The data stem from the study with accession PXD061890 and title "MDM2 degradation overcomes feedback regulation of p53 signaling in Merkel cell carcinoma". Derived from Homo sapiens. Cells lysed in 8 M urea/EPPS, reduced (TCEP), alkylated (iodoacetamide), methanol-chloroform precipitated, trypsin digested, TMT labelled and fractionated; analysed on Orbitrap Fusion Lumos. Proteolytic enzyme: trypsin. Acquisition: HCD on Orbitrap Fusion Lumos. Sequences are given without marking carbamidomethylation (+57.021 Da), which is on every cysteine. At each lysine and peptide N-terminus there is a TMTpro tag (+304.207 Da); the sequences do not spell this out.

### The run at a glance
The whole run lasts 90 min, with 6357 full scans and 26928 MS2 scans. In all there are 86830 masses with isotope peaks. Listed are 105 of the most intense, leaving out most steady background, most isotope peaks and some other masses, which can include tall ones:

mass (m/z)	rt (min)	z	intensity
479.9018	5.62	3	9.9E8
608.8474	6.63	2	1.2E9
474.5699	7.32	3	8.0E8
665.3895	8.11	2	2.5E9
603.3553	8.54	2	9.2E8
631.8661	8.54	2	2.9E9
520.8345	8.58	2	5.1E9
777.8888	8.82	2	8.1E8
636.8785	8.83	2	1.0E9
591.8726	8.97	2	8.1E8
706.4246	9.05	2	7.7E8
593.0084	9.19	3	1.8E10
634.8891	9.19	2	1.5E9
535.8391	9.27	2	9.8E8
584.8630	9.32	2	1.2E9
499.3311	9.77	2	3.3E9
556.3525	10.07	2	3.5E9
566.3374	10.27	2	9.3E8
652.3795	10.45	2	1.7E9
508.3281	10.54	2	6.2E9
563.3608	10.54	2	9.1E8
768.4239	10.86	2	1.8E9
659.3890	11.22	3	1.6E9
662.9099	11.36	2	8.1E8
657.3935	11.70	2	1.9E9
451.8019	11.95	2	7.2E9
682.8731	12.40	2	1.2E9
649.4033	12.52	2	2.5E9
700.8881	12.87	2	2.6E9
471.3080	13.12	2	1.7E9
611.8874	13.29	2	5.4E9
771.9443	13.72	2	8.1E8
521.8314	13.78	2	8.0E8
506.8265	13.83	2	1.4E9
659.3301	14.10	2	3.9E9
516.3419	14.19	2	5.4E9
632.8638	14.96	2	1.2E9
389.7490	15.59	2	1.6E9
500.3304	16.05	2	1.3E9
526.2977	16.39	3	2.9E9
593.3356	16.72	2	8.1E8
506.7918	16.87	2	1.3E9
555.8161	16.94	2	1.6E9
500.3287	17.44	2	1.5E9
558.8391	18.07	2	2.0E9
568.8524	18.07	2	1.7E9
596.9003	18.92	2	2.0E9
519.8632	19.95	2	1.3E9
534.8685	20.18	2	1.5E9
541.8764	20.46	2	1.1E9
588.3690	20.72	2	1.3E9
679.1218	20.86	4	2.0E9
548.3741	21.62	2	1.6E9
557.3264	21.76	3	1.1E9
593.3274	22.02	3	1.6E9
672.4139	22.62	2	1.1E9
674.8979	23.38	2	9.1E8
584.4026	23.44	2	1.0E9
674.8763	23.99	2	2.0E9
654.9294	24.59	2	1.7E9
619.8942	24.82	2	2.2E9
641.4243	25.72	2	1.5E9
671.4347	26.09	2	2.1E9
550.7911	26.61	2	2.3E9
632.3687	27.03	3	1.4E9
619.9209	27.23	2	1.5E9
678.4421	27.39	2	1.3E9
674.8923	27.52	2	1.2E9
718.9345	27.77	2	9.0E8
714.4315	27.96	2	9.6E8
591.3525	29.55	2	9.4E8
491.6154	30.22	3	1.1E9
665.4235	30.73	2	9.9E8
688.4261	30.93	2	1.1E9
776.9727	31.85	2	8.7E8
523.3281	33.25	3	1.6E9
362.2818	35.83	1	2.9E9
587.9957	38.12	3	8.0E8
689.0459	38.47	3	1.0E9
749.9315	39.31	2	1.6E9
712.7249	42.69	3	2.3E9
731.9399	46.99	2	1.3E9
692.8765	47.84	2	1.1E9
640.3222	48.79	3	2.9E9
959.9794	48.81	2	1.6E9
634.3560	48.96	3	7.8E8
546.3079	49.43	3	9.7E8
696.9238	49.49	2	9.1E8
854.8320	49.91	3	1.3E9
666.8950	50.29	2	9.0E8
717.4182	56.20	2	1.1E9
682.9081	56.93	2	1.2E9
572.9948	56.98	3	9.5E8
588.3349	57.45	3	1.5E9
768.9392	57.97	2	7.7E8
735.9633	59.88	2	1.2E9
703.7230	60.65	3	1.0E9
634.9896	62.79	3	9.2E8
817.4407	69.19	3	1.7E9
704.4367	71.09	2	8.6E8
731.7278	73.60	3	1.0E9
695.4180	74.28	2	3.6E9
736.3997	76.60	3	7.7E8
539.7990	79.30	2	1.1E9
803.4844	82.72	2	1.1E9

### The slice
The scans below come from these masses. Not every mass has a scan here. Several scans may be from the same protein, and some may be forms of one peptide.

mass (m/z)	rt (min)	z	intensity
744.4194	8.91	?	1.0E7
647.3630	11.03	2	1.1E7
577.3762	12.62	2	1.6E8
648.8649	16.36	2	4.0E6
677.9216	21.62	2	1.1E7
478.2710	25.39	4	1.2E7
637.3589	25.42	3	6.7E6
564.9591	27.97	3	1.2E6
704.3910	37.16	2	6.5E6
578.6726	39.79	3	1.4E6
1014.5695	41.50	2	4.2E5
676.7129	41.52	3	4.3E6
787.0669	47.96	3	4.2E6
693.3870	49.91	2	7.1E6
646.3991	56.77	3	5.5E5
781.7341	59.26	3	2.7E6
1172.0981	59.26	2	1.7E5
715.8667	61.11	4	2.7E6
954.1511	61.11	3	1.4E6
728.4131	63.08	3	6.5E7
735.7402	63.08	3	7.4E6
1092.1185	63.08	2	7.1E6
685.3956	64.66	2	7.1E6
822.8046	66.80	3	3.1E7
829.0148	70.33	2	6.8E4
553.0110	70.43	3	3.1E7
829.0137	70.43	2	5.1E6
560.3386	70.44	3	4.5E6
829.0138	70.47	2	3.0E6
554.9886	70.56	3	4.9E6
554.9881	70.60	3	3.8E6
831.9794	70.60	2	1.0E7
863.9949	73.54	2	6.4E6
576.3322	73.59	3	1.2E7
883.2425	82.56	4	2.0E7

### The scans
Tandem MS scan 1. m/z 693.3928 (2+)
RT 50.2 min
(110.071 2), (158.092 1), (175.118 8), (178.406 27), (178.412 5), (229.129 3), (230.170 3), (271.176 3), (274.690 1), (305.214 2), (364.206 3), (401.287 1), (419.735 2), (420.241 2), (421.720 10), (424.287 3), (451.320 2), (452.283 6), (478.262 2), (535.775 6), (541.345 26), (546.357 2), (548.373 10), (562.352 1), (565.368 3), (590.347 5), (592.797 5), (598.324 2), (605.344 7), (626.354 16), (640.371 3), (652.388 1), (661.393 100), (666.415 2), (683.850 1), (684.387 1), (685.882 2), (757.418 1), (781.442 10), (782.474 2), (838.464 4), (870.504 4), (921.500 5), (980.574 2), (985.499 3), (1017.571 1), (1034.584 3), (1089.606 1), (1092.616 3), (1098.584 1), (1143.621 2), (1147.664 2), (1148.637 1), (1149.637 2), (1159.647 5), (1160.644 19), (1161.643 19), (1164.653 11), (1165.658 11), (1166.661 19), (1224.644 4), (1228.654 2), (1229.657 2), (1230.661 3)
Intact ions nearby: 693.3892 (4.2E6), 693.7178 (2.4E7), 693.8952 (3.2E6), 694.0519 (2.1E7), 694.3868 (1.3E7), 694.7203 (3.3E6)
Assignment: FLTDGM[Oxidation]LLR
Certainty: probable
Alternative assignments: none in contention
Source protein: ATP-dependent RNA helicase DHX33 (DHX33, Q9H6R0)
Assignments:
y1-NH3 158.092
y1 175.118
y2-NH3 271.176
whole tag 305.214
y3 401.287
a1 424.287
b1 452.283
y5-CH4SO 541.345
b2 565.368
y5 605.344
precursor-CH4SO 2+ 661.393
b3 666.415
precursor-H2O 2+ 684.387
y7-CH4SO 757.418
b4 781.442
b5 838.464
y8-CH4SO 870.504
b6-CH4SO 921.500
b6 985.499
b7-CH4SO 1034.584
b7 1098.584
b8-CH4SO 1147.664

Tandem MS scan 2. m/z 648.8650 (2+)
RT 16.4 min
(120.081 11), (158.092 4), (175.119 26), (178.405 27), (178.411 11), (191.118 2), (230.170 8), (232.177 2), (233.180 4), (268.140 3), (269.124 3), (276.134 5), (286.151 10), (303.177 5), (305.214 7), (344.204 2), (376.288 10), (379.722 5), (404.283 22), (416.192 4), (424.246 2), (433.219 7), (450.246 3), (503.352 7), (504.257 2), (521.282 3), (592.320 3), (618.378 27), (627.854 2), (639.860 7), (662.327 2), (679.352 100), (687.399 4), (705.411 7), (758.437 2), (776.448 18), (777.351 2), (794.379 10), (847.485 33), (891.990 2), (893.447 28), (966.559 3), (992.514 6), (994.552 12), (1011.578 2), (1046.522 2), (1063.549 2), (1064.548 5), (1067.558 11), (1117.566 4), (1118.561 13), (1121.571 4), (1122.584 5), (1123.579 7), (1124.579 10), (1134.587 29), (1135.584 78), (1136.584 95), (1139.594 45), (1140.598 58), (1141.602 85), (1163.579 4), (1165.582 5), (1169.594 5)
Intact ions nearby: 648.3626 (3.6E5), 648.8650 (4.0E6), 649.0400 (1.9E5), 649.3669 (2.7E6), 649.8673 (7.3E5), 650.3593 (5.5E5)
Assignment: VVDSAAFQR
Certainty: secure
Alternative assignments: none in contention
Source protein: Signal recognition particle receptor subunit beta (SRPRB, Q9Y5M8)
Assignments:
F immonium 120.081
y1-NH3 158.092
y1 175.119
y2-NH3 286.151
y2 303.177
whole tag 305.214
a1 376.288
b1 404.283
y3-NH3 433.219
y3 450.246
b2 503.352
y4-NH3 504.257
y4 521.282
y5 592.320
b3 618.378
precursor-H2O 2+ 639.860
y6-NH3 662.327
y6 679.352
b4-H2O 687.399
b4 705.411
b5-H2O 758.437
b5 776.448
y7-NH3 777.351
y7 794.379
b6 847.485
y8 893.447
a7 966.559
b7 994.552

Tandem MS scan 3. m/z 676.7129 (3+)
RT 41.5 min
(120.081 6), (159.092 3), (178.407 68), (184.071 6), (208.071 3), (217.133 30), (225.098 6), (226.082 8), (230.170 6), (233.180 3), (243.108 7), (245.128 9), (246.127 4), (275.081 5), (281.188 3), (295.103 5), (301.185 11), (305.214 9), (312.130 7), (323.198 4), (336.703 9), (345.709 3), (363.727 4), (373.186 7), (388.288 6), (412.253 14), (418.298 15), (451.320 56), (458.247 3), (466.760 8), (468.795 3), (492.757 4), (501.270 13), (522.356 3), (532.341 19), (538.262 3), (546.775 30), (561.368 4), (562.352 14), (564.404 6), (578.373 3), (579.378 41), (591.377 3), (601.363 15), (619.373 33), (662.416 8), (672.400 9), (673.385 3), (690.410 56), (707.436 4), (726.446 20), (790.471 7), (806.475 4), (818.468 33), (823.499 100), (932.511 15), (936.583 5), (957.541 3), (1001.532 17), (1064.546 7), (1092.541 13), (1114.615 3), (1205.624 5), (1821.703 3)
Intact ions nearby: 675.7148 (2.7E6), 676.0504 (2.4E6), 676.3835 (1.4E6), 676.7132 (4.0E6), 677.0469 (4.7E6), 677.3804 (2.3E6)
Assignment: LNSAQNCLPFQK
Certainty: secure
Alternative assignments: none in contention
Source protein: Phosphoinositide 3-kinase regulatory subunit 4 (PIK3R4, Q99570)
Assignments:
F immonium 120.081
int PF-CO 217.133
int QN 243.108
int PF 245.128
int NC 275.081
whole tag 305.214
y3 2+ 363.727
int PFQ 373.186
y4 2+ 412.253
b1 418.298
y1 451.320
y5 2+ 468.795
b2 532.341
y2-H2O 561.368
y2-NH3 562.352
y2 579.378
a3 591.377
b3-H2O 601.363
b3 619.373
a4 662.416
b4-H2O 672.400
b4-NH3 673.385
b4 690.410
y3 726.446
a5 790.471
y4-NH3 806.475
b5 818.468
y4 823.499
b6 932.511
y5 936.583
a7 1064.546
b7 1092.541
b8 1205.624

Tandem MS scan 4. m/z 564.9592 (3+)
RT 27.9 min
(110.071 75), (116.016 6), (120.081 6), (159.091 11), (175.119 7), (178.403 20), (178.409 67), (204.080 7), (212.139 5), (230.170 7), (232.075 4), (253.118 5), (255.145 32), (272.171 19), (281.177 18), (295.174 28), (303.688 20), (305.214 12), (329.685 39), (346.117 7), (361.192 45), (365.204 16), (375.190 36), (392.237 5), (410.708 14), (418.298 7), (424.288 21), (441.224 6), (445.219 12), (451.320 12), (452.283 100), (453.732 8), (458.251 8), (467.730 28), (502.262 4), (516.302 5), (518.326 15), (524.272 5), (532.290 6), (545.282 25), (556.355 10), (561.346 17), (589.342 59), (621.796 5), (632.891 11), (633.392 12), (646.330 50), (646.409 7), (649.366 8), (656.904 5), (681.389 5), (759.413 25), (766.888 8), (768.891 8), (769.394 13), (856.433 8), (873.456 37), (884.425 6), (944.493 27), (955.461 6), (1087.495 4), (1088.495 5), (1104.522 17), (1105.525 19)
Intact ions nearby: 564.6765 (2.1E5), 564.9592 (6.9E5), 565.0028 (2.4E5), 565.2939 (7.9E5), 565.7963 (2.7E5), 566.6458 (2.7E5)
Assignment: FHCANLTSWPR
Certainty: secure
Alternative assignments: none in contention
Source protein: Protein cereblon (CRBN, Q96SW2)
Assignments:
H immonium 110.071
F immonium 120.081
W immonium 159.091
y1 175.119
int CA-CO 204.080
int CA 232.075
y2-NH3 255.145
y2 272.171
b2 2+ 295.174
whole tag 305.214
int CAN 346.117
b3 2+ 375.190
b4 2+ 410.708
a1 424.288
y3-NH3 441.224
b1 452.283
y3 458.251
b5 2+ 467.730
b6 2+ 524.272
y4 545.282
a2 561.346
b2 589.342
y5 646.330
y6 759.413
y7-NH3 856.433
y7 873.456
y8 944.493
y9-NH3 1087.495
y9-NH3 iso1 1088.495
y9 1104.522
y9 iso1 1105.525

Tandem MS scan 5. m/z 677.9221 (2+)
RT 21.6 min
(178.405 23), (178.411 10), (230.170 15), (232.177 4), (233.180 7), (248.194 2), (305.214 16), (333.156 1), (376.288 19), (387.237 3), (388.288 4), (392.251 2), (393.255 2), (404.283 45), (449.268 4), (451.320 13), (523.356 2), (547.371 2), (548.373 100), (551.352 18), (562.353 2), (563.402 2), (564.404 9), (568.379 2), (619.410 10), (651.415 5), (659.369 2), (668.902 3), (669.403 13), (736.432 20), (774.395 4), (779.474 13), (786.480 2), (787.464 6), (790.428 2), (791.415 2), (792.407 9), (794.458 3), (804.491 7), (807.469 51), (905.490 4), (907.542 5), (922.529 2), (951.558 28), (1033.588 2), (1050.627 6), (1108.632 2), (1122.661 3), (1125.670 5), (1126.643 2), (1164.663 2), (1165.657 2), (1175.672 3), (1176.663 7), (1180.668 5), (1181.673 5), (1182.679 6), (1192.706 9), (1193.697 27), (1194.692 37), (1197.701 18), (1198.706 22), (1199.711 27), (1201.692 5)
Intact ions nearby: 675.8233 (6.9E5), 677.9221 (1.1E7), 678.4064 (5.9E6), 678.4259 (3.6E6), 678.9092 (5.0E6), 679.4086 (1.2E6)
Assignment: VFQGAPK
Certainty: probable
Alternative assignments: none in contention
Source protein: ATP-dependent RNA helicase DHX33 (DHX33, Q9H6R0)
Assignments:
whole tag 305.214
int FQG 333.156
a1 376.288
b1 404.283
y1 451.320
a2 523.356
y2 548.373
b2 551.352
y3 619.410
a3 651.415
precursor-NH3 2+ 669.403
b4 736.432
a5 779.474
y5-NH3 787.464
y5 804.491
b5 807.469
y6 951.558

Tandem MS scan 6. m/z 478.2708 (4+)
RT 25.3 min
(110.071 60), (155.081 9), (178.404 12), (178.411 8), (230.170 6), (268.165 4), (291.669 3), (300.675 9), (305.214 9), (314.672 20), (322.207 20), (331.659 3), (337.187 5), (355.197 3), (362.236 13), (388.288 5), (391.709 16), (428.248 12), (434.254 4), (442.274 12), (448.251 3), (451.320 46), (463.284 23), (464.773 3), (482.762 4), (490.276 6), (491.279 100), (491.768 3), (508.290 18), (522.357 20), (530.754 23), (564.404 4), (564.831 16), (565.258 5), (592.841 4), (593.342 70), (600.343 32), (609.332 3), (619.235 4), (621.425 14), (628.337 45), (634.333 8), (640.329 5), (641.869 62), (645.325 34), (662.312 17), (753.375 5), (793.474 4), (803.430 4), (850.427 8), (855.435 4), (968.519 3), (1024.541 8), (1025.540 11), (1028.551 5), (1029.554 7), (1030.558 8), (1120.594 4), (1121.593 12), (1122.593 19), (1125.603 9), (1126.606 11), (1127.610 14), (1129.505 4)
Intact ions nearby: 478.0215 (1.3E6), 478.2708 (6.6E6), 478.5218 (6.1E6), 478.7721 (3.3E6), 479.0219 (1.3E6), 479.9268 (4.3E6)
Assignment: GEHPGLSIGDVAK, carrying a sodium ion in place of a proton (+21.982 Da) at an undetermined site
Certainty: probable
Alternative assignments: none in contention
Source protein: High mobility group protein B1 (HMGB1, P09429) (or a close relative)
Assignments:
H immonium 110.071
int PG 155.081
int PGL 268.165
whole tag 305.214
b3 2+ 314.672
int PGLS 355.197
b1 362.236
b5 2+ 391.709
b6 2+ 448.251
y1 451.320
a2 463.284
y6 2+ 464.773
b7-H2O 2+ 482.762
b2 491.279
b7 2+ 491.768
y7 2+ 508.290
y2 522.357
y8 2+ 564.831
y9 2+ 593.342
a3 600.343
y3 621.425
b3 628.337
y10 2+ 641.869
b10 2+ 645.325

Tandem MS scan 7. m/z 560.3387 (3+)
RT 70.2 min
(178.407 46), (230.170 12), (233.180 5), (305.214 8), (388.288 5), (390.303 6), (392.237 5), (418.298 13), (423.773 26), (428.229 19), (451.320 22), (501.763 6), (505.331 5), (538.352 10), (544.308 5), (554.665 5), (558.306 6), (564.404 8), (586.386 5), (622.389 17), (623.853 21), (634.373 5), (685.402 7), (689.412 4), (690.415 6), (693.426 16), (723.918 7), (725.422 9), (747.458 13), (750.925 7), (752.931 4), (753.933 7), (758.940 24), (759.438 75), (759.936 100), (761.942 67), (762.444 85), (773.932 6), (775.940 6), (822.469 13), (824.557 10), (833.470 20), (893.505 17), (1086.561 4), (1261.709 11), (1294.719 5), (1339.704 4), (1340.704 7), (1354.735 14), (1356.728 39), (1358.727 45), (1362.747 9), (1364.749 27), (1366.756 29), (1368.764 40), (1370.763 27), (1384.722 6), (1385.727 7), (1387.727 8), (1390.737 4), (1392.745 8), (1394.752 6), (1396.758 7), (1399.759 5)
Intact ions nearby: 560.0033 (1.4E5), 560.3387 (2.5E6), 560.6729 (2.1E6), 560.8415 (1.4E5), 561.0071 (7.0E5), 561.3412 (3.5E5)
Assignment: ISVNDFIIK + a sodium ion in place of a proton (+21.982 Da) (site open)
Certainty: uncertain
Alternative assignments: none in contention
Source protein: Dihydrolipoyllysine-residue acetyltransferase component of pyruvate dehydrogenase complex, mitochondrial (DLAT, P10515), if the peptide is right
Assignments:
whole tag 305.214
a1 390.303
b1 418.298
y1 451.320
b2 505.331
precursor-NH3 3+ 554.665
y2 564.404
b3-H2O 586.386
y4 824.557
y8 1261.709

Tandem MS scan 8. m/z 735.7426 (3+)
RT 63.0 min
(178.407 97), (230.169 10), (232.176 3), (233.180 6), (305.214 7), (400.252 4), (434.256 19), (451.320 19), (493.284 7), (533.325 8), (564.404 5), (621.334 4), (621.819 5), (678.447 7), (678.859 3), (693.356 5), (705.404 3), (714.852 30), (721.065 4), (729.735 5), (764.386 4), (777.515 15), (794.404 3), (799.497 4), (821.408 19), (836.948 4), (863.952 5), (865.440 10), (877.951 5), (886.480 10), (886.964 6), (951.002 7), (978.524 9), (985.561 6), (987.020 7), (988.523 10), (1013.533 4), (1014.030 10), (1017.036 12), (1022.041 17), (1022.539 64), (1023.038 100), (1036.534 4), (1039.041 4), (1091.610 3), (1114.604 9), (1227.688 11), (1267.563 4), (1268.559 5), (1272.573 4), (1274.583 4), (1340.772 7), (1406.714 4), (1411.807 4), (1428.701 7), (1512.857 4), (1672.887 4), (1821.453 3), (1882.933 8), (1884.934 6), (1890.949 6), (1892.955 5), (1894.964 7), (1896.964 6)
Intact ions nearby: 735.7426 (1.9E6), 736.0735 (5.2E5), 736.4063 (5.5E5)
Assignment: EVCTALLEADVNIK, carrying a sodium ion in place of a proton (+21.982 Da) at an undetermined site
Certainty: probable
Alternative assignments: none in contention
Source protein: Signal recognition particle subunit SRP54 (SRP54, P61011)
Assignments:
whole tag 305.214
b1 434.256
y1 451.320
y6 2+ 493.284
b2 533.325
y2 564.404
y3 678.447
b3 693.356
precursor-H2O 3+ 729.735
y4 777.515
b4 794.404
y12 2+ 836.948
b5 865.440
y13 2+ 886.480
b6 978.524
y6 985.561
b7 1091.610
y7 1114.604
y8 1227.688
y9 1340.772
y10 1411.807
b10 1428.701
y11 1512.857
y12 1672.887

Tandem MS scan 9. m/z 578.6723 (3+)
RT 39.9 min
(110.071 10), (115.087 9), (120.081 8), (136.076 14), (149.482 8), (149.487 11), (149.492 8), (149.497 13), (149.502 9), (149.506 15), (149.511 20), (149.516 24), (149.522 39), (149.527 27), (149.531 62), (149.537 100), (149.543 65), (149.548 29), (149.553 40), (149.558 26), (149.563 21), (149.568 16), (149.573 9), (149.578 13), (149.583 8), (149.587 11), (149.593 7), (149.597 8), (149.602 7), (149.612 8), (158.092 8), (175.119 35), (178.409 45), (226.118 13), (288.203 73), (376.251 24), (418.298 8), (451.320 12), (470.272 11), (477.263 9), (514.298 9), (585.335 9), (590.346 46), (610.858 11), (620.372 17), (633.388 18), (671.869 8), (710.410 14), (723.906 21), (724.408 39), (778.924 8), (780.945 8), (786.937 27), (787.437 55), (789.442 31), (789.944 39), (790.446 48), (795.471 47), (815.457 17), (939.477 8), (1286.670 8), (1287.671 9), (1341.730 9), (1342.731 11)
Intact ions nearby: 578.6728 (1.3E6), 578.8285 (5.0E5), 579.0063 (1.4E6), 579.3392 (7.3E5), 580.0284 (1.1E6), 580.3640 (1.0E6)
Assignment: APFYRPLAPELR
Certainty: secure
Alternative assignments: none in contention
Source protein: RCC1 domain-containing protein 1 (RCCD1, A6NED2)
Assignments:
F immonium 120.081
Y immonium 136.076
y1-NH3 158.092
y1 175.119
y2 288.203
b1 376.251
b5 2+ 470.272
y4 514.298
y5 585.335
b8 2+ 610.858
b3 620.372
b10 2+ 723.906
y7 795.471
y11-NH3 1341.730
y11-NH3 iso1 1342.731

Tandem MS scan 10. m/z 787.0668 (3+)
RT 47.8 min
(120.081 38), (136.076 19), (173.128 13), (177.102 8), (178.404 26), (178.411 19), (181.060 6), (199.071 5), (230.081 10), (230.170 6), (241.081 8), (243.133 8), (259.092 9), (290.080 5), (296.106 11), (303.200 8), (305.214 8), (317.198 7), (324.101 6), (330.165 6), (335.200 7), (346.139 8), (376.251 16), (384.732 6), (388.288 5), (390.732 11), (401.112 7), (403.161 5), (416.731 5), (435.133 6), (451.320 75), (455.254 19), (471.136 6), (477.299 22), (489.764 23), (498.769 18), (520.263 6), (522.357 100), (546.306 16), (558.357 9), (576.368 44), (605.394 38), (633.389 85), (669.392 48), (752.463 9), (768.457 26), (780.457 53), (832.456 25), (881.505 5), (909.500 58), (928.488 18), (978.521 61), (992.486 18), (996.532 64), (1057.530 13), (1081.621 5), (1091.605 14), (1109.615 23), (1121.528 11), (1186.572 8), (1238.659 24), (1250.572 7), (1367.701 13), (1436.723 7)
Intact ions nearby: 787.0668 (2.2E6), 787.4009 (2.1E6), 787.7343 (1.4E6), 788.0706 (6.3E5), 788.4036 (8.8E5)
Assignment: ATVGFESLEECYM[Oxidation]AK
Certainty: secure
Alternative assignments: none in contention
Source protein: Dihydrolipoyllysine-residue acetyltransferase component of pyruvate dehydrogenase complex, mitochondrial (DLAT, P10515)
Assignments:
F immonium 120.081
Y immonium 136.076
int EE-H2O 241.081
int LE 243.133
int EE 259.092
int EC 290.080
int CY-CO 296.106
y3-CH4SO 2+ 303.200
whole tag 305.214
int CY 324.101
int ESL 330.165
y3 2+ 335.200
b1 376.251
y4-CH4SO 2+ 384.732
y4 2+ 416.731
y1 451.320
int CYM[Oxidation] 471.136
b2 477.299
y2 522.357
b3-H2O 558.357
b3 576.368
a4 605.394
b4 633.389
y3 669.392
a5 752.463
y4-CH4SO 768.457
b5 780.457
y4 832.456
a6 881.505
b6 909.500
y5-CH4SO 928.488
b7-H2O 978.521
y5 992.486
b7 996.532
y6-CH4SO 1057.530
a8 1081.621
b8-H2O 1091.605
b8 1109.615
y6 1121.528
y7-CH4SO 1186.572
b9 1238.659
y7 1250.572
b10 1367.701

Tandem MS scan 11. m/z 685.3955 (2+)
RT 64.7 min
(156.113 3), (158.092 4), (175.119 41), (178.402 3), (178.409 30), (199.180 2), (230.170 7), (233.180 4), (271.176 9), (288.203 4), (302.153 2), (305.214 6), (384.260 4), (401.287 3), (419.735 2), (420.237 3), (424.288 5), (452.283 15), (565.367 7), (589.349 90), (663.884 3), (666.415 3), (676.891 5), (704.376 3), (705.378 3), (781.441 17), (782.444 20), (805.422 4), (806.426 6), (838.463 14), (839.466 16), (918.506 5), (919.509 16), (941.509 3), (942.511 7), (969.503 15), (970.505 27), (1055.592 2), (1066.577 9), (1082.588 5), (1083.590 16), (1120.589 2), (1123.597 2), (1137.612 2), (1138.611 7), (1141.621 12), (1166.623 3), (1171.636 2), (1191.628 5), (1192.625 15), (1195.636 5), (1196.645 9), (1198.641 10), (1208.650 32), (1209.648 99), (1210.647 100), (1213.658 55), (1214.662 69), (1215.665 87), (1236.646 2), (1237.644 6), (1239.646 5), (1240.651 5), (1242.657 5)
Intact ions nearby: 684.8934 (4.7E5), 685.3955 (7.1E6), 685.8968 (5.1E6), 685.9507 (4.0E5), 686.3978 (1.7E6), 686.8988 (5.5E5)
Relative to scan 1, the neutral mass is about 15.99 Da lighter. The peaks in common include that scan's b1, b2, b3, b4, b5, y1 and y3. Shifted by that mass: scan 1's b6 to 969.503, b7 to 1082.588, y5 to 589.349.
Assignment: FLTDGMLLR
Certainty: secure
Alternative assignments: none in contention
Source protein: ATP-dependent RNA helicase DHX33 (DHX33, Q9H6R0)
Assignments:
y1-NH3 158.092
y1 175.119
y2-NH3 271.176
y2 288.203
int GML 302.153
whole tag 305.214
y3-NH3 384.260
y3 401.287
a1 424.288
b1 452.283
b2 565.367
y5 589.349
b3 666.415
y6 704.376
b4 781.441
y7 805.422
b5 838.463
y8 918.506
a6 941.509
b6 969.503
b7 1082.588

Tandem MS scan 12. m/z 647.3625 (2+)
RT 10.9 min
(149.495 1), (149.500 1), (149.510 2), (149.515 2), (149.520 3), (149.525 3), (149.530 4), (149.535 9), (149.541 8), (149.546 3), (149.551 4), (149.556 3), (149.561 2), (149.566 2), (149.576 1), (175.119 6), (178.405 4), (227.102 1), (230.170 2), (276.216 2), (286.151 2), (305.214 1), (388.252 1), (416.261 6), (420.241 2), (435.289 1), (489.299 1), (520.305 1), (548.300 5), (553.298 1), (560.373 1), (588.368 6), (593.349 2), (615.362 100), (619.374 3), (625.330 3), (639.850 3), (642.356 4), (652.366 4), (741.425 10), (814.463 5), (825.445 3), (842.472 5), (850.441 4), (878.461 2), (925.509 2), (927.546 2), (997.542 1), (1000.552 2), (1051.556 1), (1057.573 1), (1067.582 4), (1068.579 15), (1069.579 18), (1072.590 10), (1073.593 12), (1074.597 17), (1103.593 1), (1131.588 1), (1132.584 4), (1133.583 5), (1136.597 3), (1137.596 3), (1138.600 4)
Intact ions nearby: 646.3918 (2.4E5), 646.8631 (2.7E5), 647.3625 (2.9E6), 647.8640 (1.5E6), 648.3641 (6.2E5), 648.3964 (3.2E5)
Assignment: M[Oxidation]TVPEIQR
Certainty: probable
Alternative assignments: none in contention
Source protein: ATP-dependent RNA helicase DHX33 (DHX33, Q9H6R0)
Assignments:
y1 175.119
y2-NH3 286.151
whole tag 305.214
y3 416.261
b2-CH4SO 489.299
b2 553.298
b3-CH4SO 588.368
precursor-CH4SO 2+ 615.362
y5-NH3 625.330
y5 642.356
b3 652.366
y6 741.425
b5-CH4SO 814.463
y7-NH3 825.445
y7 842.472
b5 878.461
b6-CH4SO 927.546

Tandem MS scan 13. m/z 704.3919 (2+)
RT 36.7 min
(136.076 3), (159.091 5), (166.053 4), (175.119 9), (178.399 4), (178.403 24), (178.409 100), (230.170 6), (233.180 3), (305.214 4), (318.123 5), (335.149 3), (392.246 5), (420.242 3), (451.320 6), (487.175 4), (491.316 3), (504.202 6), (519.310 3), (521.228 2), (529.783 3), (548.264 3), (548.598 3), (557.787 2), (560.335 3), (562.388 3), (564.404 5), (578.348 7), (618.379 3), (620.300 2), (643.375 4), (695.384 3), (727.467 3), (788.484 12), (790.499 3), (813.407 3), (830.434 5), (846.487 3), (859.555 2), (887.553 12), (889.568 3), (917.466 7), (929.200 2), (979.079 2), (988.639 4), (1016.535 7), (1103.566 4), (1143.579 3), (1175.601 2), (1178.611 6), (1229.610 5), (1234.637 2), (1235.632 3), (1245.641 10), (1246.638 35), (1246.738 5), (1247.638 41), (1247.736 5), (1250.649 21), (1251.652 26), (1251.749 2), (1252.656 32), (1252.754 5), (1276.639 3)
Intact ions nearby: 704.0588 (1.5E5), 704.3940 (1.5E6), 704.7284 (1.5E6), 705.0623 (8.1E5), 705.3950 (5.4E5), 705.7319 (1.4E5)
Assignment: SVSPLVWCR
Certainty: secure
Alternative assignments: none in contention
Source protein: SLAIN motif-containing protein 2 (SLAIN2, Q9P270)
Assignments:
W immonium 159.091
y1 175.119
whole tag 305.214
y2-NH3 318.123
y2 335.149
b1 392.246
b2 491.316
y3-NH3 504.202
y3 521.228
b3-H2O 560.335
b3 578.348
y4 620.300
precursor-H2O 2+ 695.384
b5 788.484
y6-NH3 813.407
y6 830.434
a6 859.555
b6 887.553
y7 917.466
y8 1016.535

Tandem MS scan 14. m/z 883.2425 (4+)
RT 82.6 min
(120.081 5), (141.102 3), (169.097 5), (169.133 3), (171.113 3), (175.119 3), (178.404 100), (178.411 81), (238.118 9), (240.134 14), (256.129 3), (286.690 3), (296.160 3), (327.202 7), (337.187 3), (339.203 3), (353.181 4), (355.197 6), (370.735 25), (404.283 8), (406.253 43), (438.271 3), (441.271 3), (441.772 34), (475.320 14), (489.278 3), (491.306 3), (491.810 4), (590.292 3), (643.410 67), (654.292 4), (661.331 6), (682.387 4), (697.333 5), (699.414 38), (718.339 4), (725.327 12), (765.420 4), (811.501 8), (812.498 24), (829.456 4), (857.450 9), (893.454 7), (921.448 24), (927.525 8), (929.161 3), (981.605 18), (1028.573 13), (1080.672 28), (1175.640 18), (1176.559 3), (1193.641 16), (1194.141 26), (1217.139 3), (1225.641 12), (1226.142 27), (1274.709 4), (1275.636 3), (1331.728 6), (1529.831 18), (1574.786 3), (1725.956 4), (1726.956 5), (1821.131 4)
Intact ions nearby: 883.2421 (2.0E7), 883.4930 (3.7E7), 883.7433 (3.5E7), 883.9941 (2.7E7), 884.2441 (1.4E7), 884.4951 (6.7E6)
Assignment: VAPAPAAVVPPTGPGM[Oxidation]APVPTGVFTDIPISNIR
Certainty: secure
Alternative assignments: none in contention
Source protein: Dihydrolipoyllysine-residue acetyltransferase component of pyruvate dehydrogenase complex, mitochondrial (DLAT, P10515)
Assignments:
F immonium 120.081
y1 175.119
int PTG-H2O 238.118
int APA 240.134
int PTG 256.129
int PPT 296.160
int APAP 337.187
int PAAV 339.203
int PPTG 353.181
int VPTG 355.197
b1 404.283
int PAAVV 438.271
b2 475.320
y4 489.278
b4 643.410
y6-NH3 682.387
y6 699.414
y14 2+ 765.420
b6 811.501
y7 812.498
y8 927.525
b8 981.605
y9 1028.573
b9 1080.672
y10 1175.640
y24-CH4SO 2+ 1193.641
y24-CH4SO 2+ iso1 1194.141
y24 2+ 1225.641
y24 2+ iso1 1226.142
y11 1274.709
y12 1331.728
y14 1529.831
y16 1725.956
y16 iso1 1726.956

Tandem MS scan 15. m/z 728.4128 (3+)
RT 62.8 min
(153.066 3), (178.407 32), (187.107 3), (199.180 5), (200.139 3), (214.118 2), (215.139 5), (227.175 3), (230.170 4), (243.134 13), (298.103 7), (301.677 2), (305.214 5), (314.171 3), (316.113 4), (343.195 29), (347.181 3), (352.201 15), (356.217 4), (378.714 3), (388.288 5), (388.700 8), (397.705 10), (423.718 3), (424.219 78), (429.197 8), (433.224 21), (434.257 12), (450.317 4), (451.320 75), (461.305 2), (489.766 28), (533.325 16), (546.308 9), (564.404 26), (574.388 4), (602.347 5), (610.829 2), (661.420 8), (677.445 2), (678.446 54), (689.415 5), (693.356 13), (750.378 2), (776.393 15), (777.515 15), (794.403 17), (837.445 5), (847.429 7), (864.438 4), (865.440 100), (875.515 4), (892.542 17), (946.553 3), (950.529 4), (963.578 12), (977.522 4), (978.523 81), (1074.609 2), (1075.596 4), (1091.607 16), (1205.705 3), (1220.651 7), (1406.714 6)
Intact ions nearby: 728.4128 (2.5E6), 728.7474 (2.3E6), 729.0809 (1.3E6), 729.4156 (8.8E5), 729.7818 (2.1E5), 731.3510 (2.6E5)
Against scan 8, this peptide measures about 21.99 Da lighter. Recurring here: scan 8's b4, b5, b6, b7, y1, y2, y3 and y4. Moved by the same mass: that scan's b10 to 1406.714, y6 to 963.578, y8 to 1205.705.
Assignment: EVCTALLEADVNIK
Certainty: secure
Alternative assignments: none in contention
Source protein: Signal recognition particle subunit SRP54 (SRP54, P61011)
Assignments:
int LL-CO 199.180
int VN 214.118
int LE-CO 215.139
int LL 227.175
int LE 243.134
int EAD-H2O 298.103
whole tag 305.214
int LEA 314.171
int EAD 316.113
int LLE 356.217
int LEAD 429.197
b1 434.257
y1 451.320
b2 533.325
y2 564.404
y3-NH3 661.420
y3 678.446
b3 693.356
b4-H2O 776.393
y4 777.515
b4 794.403
a5 837.445
b5-H2O 847.429
b5 865.440
y5-NH3 875.515
y5 892.542
y6-NH3 946.553
a6 950.529
y6 963.578
b6 978.523
y7-H2O 1074.609
y7-NH3 1075.596
b7 1091.607
y8 1205.705
b8 1220.651
b10 1406.714

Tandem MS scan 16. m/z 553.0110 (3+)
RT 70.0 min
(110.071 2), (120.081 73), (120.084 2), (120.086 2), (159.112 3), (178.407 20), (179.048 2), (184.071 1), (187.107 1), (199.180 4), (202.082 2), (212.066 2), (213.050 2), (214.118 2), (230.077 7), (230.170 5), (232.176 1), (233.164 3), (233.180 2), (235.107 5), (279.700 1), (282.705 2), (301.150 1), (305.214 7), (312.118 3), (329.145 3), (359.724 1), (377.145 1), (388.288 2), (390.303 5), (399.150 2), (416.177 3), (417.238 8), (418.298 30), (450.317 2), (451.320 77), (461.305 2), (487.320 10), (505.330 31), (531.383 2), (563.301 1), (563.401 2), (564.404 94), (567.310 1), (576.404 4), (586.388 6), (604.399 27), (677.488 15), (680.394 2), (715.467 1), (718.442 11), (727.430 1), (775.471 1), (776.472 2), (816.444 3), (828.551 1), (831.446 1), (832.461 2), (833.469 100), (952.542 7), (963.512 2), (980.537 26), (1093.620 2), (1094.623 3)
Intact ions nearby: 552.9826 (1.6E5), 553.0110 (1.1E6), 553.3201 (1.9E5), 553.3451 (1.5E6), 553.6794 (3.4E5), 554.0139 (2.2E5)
Assignment: ISVNDFIIK
Certainty: secure
Alternative assignments: none in contention
Source protein: Dihydrolipoyllysine-residue acetyltransferase component of pyruvate dehydrogenase complex, mitochondrial (DLAT, P10515)
Assignments:
F immonium 120.081
int SV-CO 159.112
int SV 187.107
int ND-CO 202.082
int VN 214.118
int ND 230.077
y2 2+ 282.705
int SVN 301.150
whole tag 305.214
int VND 329.145
int NDF 377.145
a1 390.303
int SVND 416.177
b1 418.298
y1 451.320
b2-H2O 487.320
b2 505.330
y2 564.404
a3 576.404
b3-H2O 586.388
b3 604.399
y3 677.488
b4 718.442
b5-NH3 816.444
b5 833.469
a6 952.542
b6-NH3 963.512
b6 980.537
b7 1093.620
b7 iso1 1094.623

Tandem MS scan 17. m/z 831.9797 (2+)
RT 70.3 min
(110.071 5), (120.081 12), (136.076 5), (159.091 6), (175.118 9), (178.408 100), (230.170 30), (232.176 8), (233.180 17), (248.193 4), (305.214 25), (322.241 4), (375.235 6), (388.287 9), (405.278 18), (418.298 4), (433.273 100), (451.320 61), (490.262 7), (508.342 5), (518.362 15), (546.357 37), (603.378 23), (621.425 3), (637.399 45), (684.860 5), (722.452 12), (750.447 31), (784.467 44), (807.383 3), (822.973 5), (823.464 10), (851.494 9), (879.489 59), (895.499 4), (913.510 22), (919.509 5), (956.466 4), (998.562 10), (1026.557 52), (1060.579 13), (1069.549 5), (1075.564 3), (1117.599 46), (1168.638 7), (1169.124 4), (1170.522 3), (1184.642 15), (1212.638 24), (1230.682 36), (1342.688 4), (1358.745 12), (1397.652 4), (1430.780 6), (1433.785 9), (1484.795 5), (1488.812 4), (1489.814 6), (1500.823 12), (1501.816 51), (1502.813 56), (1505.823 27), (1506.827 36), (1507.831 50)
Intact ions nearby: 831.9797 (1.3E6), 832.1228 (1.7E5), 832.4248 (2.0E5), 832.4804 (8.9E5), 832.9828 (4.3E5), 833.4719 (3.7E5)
Assignment: QIGFEFWK
Certainty: secure
Alternative assignments: none in contention
Source protein: Tubulin gamma-1 chain (TUBG1, P23258) (or a close relative)
Assignments:
F immonium 120.081
W immonium 159.091
whole tag 305.214
a1 405.278
b1 433.273
y1 451.320
a2 518.362
b2 546.357
b3 603.378
y2 637.399
a4 722.452
b4 750.447
y3 784.467
precursor-H2O 2+ 822.973
precursor-NH3 2+ 823.464
a5 851.494
b5 879.489
y4-H2O 895.499
y4 913.510
a6 998.562
b6 1026.557
y5 1060.579
y6 1117.599
a7 1184.642
b7 1212.638
y7 1230.682

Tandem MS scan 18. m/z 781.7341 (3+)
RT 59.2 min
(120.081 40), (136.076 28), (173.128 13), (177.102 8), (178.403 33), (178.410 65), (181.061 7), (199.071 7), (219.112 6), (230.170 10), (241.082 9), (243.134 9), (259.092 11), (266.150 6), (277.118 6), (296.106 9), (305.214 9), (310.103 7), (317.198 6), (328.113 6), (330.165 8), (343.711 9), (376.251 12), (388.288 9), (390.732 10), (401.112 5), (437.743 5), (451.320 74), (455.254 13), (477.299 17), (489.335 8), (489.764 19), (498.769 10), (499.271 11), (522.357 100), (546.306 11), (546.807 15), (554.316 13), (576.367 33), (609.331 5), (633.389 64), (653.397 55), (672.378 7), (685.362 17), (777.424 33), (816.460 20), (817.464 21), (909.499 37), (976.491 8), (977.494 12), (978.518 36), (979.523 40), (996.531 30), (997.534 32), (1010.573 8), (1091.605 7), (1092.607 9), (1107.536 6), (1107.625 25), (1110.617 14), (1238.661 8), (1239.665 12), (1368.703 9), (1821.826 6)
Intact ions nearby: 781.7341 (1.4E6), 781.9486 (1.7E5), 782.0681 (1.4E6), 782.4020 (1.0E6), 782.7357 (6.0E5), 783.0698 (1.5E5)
Against scan 10, this peptide measures about 16.00 Da lighter. Recurring here: scan 10's b2, b3, b4, b6, b7, b9, y1 and y2. Moved by the same mass: that scan's y3 to 653.397, y4 to 816.460, y5 to 976.491.
Assignment: ATVGFESLEECYMAK
Certainty: secure
Alternative assignments: none in contention
Source protein: Dihydrolipoyllysine-residue acetyltransferase component of pyruvate dehydrogenase complex, mitochondrial (DLAT, P10515)
Assignments:
F immonium 120.081
Y immonium 136.076
int EE-H2O 241.082
int LE 243.134
int EE 259.092
int FE 277.118
whole tag 305.214
int ESL 330.165
b1 376.251
y1 451.320
b2 477.299
y2 522.357
b3 576.367
b4 633.389
y3 653.397
y4 816.460
b6 909.499
y5 976.491
b7-H2O 978.518
b7-H2O iso1 979.523
b7 996.531
b7 iso1 997.534
b8-H2O 1091.605
b8-H2O iso1 1092.607
b9 1238.661
b9 iso1 1239.665
b13 1821.826
Probable second peptide in the scan: LAACGPPPVAPPAAVAAVAGGAR, 3+, precursor 782.44. Ions: b2 489.335, y8 672.378, b5 777.424, y12 1010.573, y13 1107.625

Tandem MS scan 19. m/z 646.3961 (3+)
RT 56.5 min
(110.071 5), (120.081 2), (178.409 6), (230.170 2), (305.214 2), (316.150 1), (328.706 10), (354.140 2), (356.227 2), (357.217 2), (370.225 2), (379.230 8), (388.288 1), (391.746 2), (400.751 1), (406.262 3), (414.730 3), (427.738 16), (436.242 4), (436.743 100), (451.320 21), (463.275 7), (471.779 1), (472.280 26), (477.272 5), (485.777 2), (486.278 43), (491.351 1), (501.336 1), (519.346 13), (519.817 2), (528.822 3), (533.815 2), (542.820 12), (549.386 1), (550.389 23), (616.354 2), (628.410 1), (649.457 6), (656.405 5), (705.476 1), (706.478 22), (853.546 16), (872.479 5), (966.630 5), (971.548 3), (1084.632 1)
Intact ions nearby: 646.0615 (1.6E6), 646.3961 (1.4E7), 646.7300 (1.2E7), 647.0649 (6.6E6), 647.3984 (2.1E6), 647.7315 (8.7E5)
Assignment: TIHTDVLFGVVK
Certainty: secure
Alternative assignments: none in contention
Source protein: ATP-dependent RNA helicase DHX33 (DHX33, Q9H6R0)
Assignments:
H immonium 110.071
F immonium 120.081
whole tag 305.214
int TDV 316.150
b3 2+ 328.706
int HTD 354.140
b4-H2O 2+ 370.225
b4 2+ 379.230
b1 406.262
b5-H2O 2+ 427.738
b5 2+ 436.743
y1 451.320
b6-H2O 2+ 477.272
b6 2+ 486.278
a2 491.351
b2-H2O 501.336
b2 519.346
b7-H2O 2+ 533.815
b7 2+ 542.820
y2 550.389
b8 2+ 616.354
a3 628.410
y3 649.457
b3 656.405
y4 706.478
y5 853.546
b5 872.479
y6 966.630
b6 971.548
b7 1084.632

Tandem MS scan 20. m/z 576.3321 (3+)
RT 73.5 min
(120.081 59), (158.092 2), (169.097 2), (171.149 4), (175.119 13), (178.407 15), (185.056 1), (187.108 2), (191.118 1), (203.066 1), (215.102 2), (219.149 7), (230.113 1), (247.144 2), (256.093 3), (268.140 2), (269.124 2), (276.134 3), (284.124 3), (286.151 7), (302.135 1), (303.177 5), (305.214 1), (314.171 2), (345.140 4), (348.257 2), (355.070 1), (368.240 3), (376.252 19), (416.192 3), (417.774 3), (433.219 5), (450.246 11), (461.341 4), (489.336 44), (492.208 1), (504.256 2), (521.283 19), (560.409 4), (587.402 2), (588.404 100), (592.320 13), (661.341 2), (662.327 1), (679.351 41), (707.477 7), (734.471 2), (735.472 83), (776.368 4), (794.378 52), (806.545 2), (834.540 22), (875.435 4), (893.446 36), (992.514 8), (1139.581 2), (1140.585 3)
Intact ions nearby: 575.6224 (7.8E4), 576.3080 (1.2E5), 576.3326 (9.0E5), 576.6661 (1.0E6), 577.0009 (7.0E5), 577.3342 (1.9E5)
Relative to scan 2, the neutral mass is about 430.26 Da heavier. Recurring here: that scan's y1, y2, y3, y4, y5, y6, y7 and y8. Moved by the same mass: scan 2's b1 to 834.540 (b5 here).
Assignment: AIVFVVDSAAFQR
Certainty: secure
Alternative assignments: none in contention
Source protein: Signal recognition particle receptor subunit beta (SRPRB, Q9Y5M8)
Assignments:
F immonium 120.081
y1-NH3 158.092
y1 175.119
int DS-H2O 185.056
int VD-CO 187.108
int DS 203.066
int VD 215.102
int VF-CO 219.149
int SAA 230.113
int VF 247.144
int FQ 276.134
int VDS-H2O 284.124
y2-NH3 286.151
int VDS 302.135
y2 303.177
whole tag 305.214
int VVD 314.171
int DSAA 345.140
a1 348.257
b1 376.252
y3-NH3 433.219
y3 450.246
a2 461.341
b2 489.336
y4-NH3 504.256
y4 521.283
a3 560.409
b3 588.404
y5 592.320
y6-H2O 661.341
y6-NH3 662.327
y6 679.351
a4 707.477
b4 735.472
y7-H2O 776.368
y7 794.378
a5 806.545
b5 834.540
y8-H2O 875.435
y8 893.446
y9 992.514
y10 1139.581
y10 iso1 1140.585

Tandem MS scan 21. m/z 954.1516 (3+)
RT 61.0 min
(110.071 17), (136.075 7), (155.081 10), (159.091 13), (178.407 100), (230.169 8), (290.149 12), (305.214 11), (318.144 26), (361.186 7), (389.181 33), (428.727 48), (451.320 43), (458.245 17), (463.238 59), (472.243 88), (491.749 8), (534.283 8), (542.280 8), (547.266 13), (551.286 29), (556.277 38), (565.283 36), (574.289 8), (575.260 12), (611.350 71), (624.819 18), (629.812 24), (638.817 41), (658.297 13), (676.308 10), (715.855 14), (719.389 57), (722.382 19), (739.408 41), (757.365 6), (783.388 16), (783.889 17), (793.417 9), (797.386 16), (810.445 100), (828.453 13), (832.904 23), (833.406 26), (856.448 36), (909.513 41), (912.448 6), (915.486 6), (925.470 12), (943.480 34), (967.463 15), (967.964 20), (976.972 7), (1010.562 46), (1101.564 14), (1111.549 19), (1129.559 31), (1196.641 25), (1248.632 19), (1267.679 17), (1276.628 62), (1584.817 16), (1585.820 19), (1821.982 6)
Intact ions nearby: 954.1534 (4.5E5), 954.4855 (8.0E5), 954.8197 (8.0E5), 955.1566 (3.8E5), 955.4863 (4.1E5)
Assignment: PSTEHSWFPGYAWTVAQCK
Certainty: secure
Alternative assignments: none in contention
Source protein: Protein cereblon (CRBN, Q96SW2)
Assignments:
H immonium 110.071
Y immonium 136.075
int PG 155.081
W immonium 159.091
whole tag 305.214
int PGY 318.144
int PGYA 389.181
b5 2+ 428.727
y1 451.320
b6-H2O 2+ 463.238
b6 2+ 472.243
b7-H2O 2+ 556.277
b7 2+ 565.283
int PGYAW 575.260
y2 611.350
b8-H2O 2+ 629.812
b8 2+ 638.817
int PGYAWT 676.308
b10 2+ 715.855
b4 719.389
y3-NH3 722.382
y3 739.408
y4-NH3 793.417
b11 2+ 797.386
y4 810.445
a5 828.453
b12 2+ 832.904
b12 2+ iso1 833.406
b5 856.448
y5 909.513
a6 915.486
b6-H2O 925.470
b6 943.480
b14-H2O 2+ 967.463
b14-H2O 2+ iso1 967.964
y6 1010.562
a7 1101.564
b7-H2O 1111.549
b7 1129.559
y7 1196.641
a8 1248.632
y8 1267.679
b8 1276.628
y11 1584.817
y11 iso1 1585.820

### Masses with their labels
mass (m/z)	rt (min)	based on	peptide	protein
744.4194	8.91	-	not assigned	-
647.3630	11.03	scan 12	M[Oxidation]TVPEIQR	DHX33
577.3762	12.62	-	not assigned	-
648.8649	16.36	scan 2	VVDSAAFQR	SRPRB
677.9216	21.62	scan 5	VFQGAPK	DHX33
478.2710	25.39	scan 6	GEHPGLSIGDVAK and a sodium ion in place of a proton (+21.982 Da), position not fixed by the fragments	HMGB1 (or a close relative)
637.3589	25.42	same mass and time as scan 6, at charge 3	GEHPGLSIGDVAK + a sodium ion in place of a proton (+21.982 Da) (site open)	HMGB1 (or a close relative)
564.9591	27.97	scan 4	FHCANLTSWPR	CRBN
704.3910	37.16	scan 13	SVSPLVWCR	SLAIN2
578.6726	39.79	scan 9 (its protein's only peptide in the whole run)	APFYRPLAPELR	RCCD1 (rests on one peptide)
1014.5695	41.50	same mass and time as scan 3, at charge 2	LNSAQNCLPFQK	PIK3R4
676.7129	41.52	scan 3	LNSAQNCLPFQK	PIK3R4
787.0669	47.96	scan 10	ATVGFESLEECYM[Oxidation]AK	DLAT
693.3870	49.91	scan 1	FLTDGM[Oxidation]LLR	DHX33
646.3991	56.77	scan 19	TIHTDVLFGVVK	DHX33
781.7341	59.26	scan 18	ATVGFESLEECYMAK	DLAT
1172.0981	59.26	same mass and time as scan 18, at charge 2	ATVGFESLEECYMAK	DLAT
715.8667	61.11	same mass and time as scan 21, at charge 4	PSTEHSWFPGYAWTVAQCK	CRBN
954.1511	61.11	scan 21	PSTEHSWFPGYAWTVAQCK	CRBN
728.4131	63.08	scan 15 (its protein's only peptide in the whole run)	EVCTALLEADVNIK	SRP54 (rests on one peptide)
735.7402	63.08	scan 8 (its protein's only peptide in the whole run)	EVCTALLEADVNIK, carrying a sodium ion in place of a proton (+21.982 Da) at an undetermined site	SRP54 (rests on one peptide)
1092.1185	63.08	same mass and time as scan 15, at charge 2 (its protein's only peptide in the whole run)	EVCTALLEADVNIK	SRP54 (rests on one peptide)
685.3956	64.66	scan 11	FLTDGMLLR	DHX33
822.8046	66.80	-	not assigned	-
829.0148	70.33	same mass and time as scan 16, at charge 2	ISVNDFIIK	DLAT
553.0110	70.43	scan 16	ISVNDFIIK	DLAT
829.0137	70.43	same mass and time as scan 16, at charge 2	ISVNDFIIK	DLAT
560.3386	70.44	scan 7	ISVNDFIIK, carrying a sodium ion in place of a proton (+21.982 Da) at an undetermined site (only a guess)	DLAT, if the peptide is right
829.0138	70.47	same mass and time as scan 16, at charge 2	ISVNDFIIK	DLAT
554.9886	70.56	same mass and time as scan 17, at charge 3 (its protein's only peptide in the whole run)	QIGFEFWK	TUBG1 (or a close relative) (rests on one peptide)
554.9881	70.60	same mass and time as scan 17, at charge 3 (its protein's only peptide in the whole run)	QIGFEFWK	TUBG1 (or a close relative) (rests on one peptide)
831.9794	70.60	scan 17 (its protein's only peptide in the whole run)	QIGFEFWK	TUBG1 (or a close relative) (rests on one peptide)
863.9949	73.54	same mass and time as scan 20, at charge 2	AIVFVVDSAAFQR	SRPRB
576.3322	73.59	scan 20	AIVFVVDSAAFQR	SRPRB
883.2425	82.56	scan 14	VAPAPAAVVPPTGPGM[Oxidation]APVPTGVFTDIPISNIR	DLAT

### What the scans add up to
- Scans 1, 5, 11, 12 and 19: 4 peptides of ATP-dependent RNA helicase DHX33 (DHX33, Q9H6R0). These scans cover residues 169-177, 200-211, 339-345 and 429-436 of its 707 residues.
- Scans 2 and 20: 2 peptides of Signal recognition particle receptor subunit beta (SRPRB, Q9Y5M8). These scans cover residues 138-150 of its 271 residues.
- Scans 4 and 21: 2 peptides of Protein cereblon (CRBN, Q96SW2). These scans cover residues 232-242 and 374-392 of its 442 residues.
- Scans 10, 14, 16 and 18: 3 peptides of Dihydrolipoyllysine-residue acetyltransferase component of pyruvate dehydrogenase complex, mitochondrial (DLAT, P10515). These scans cover residues 133-147, 397-429 and 474-482 of its 647 residues. Scan 7 may belong here too.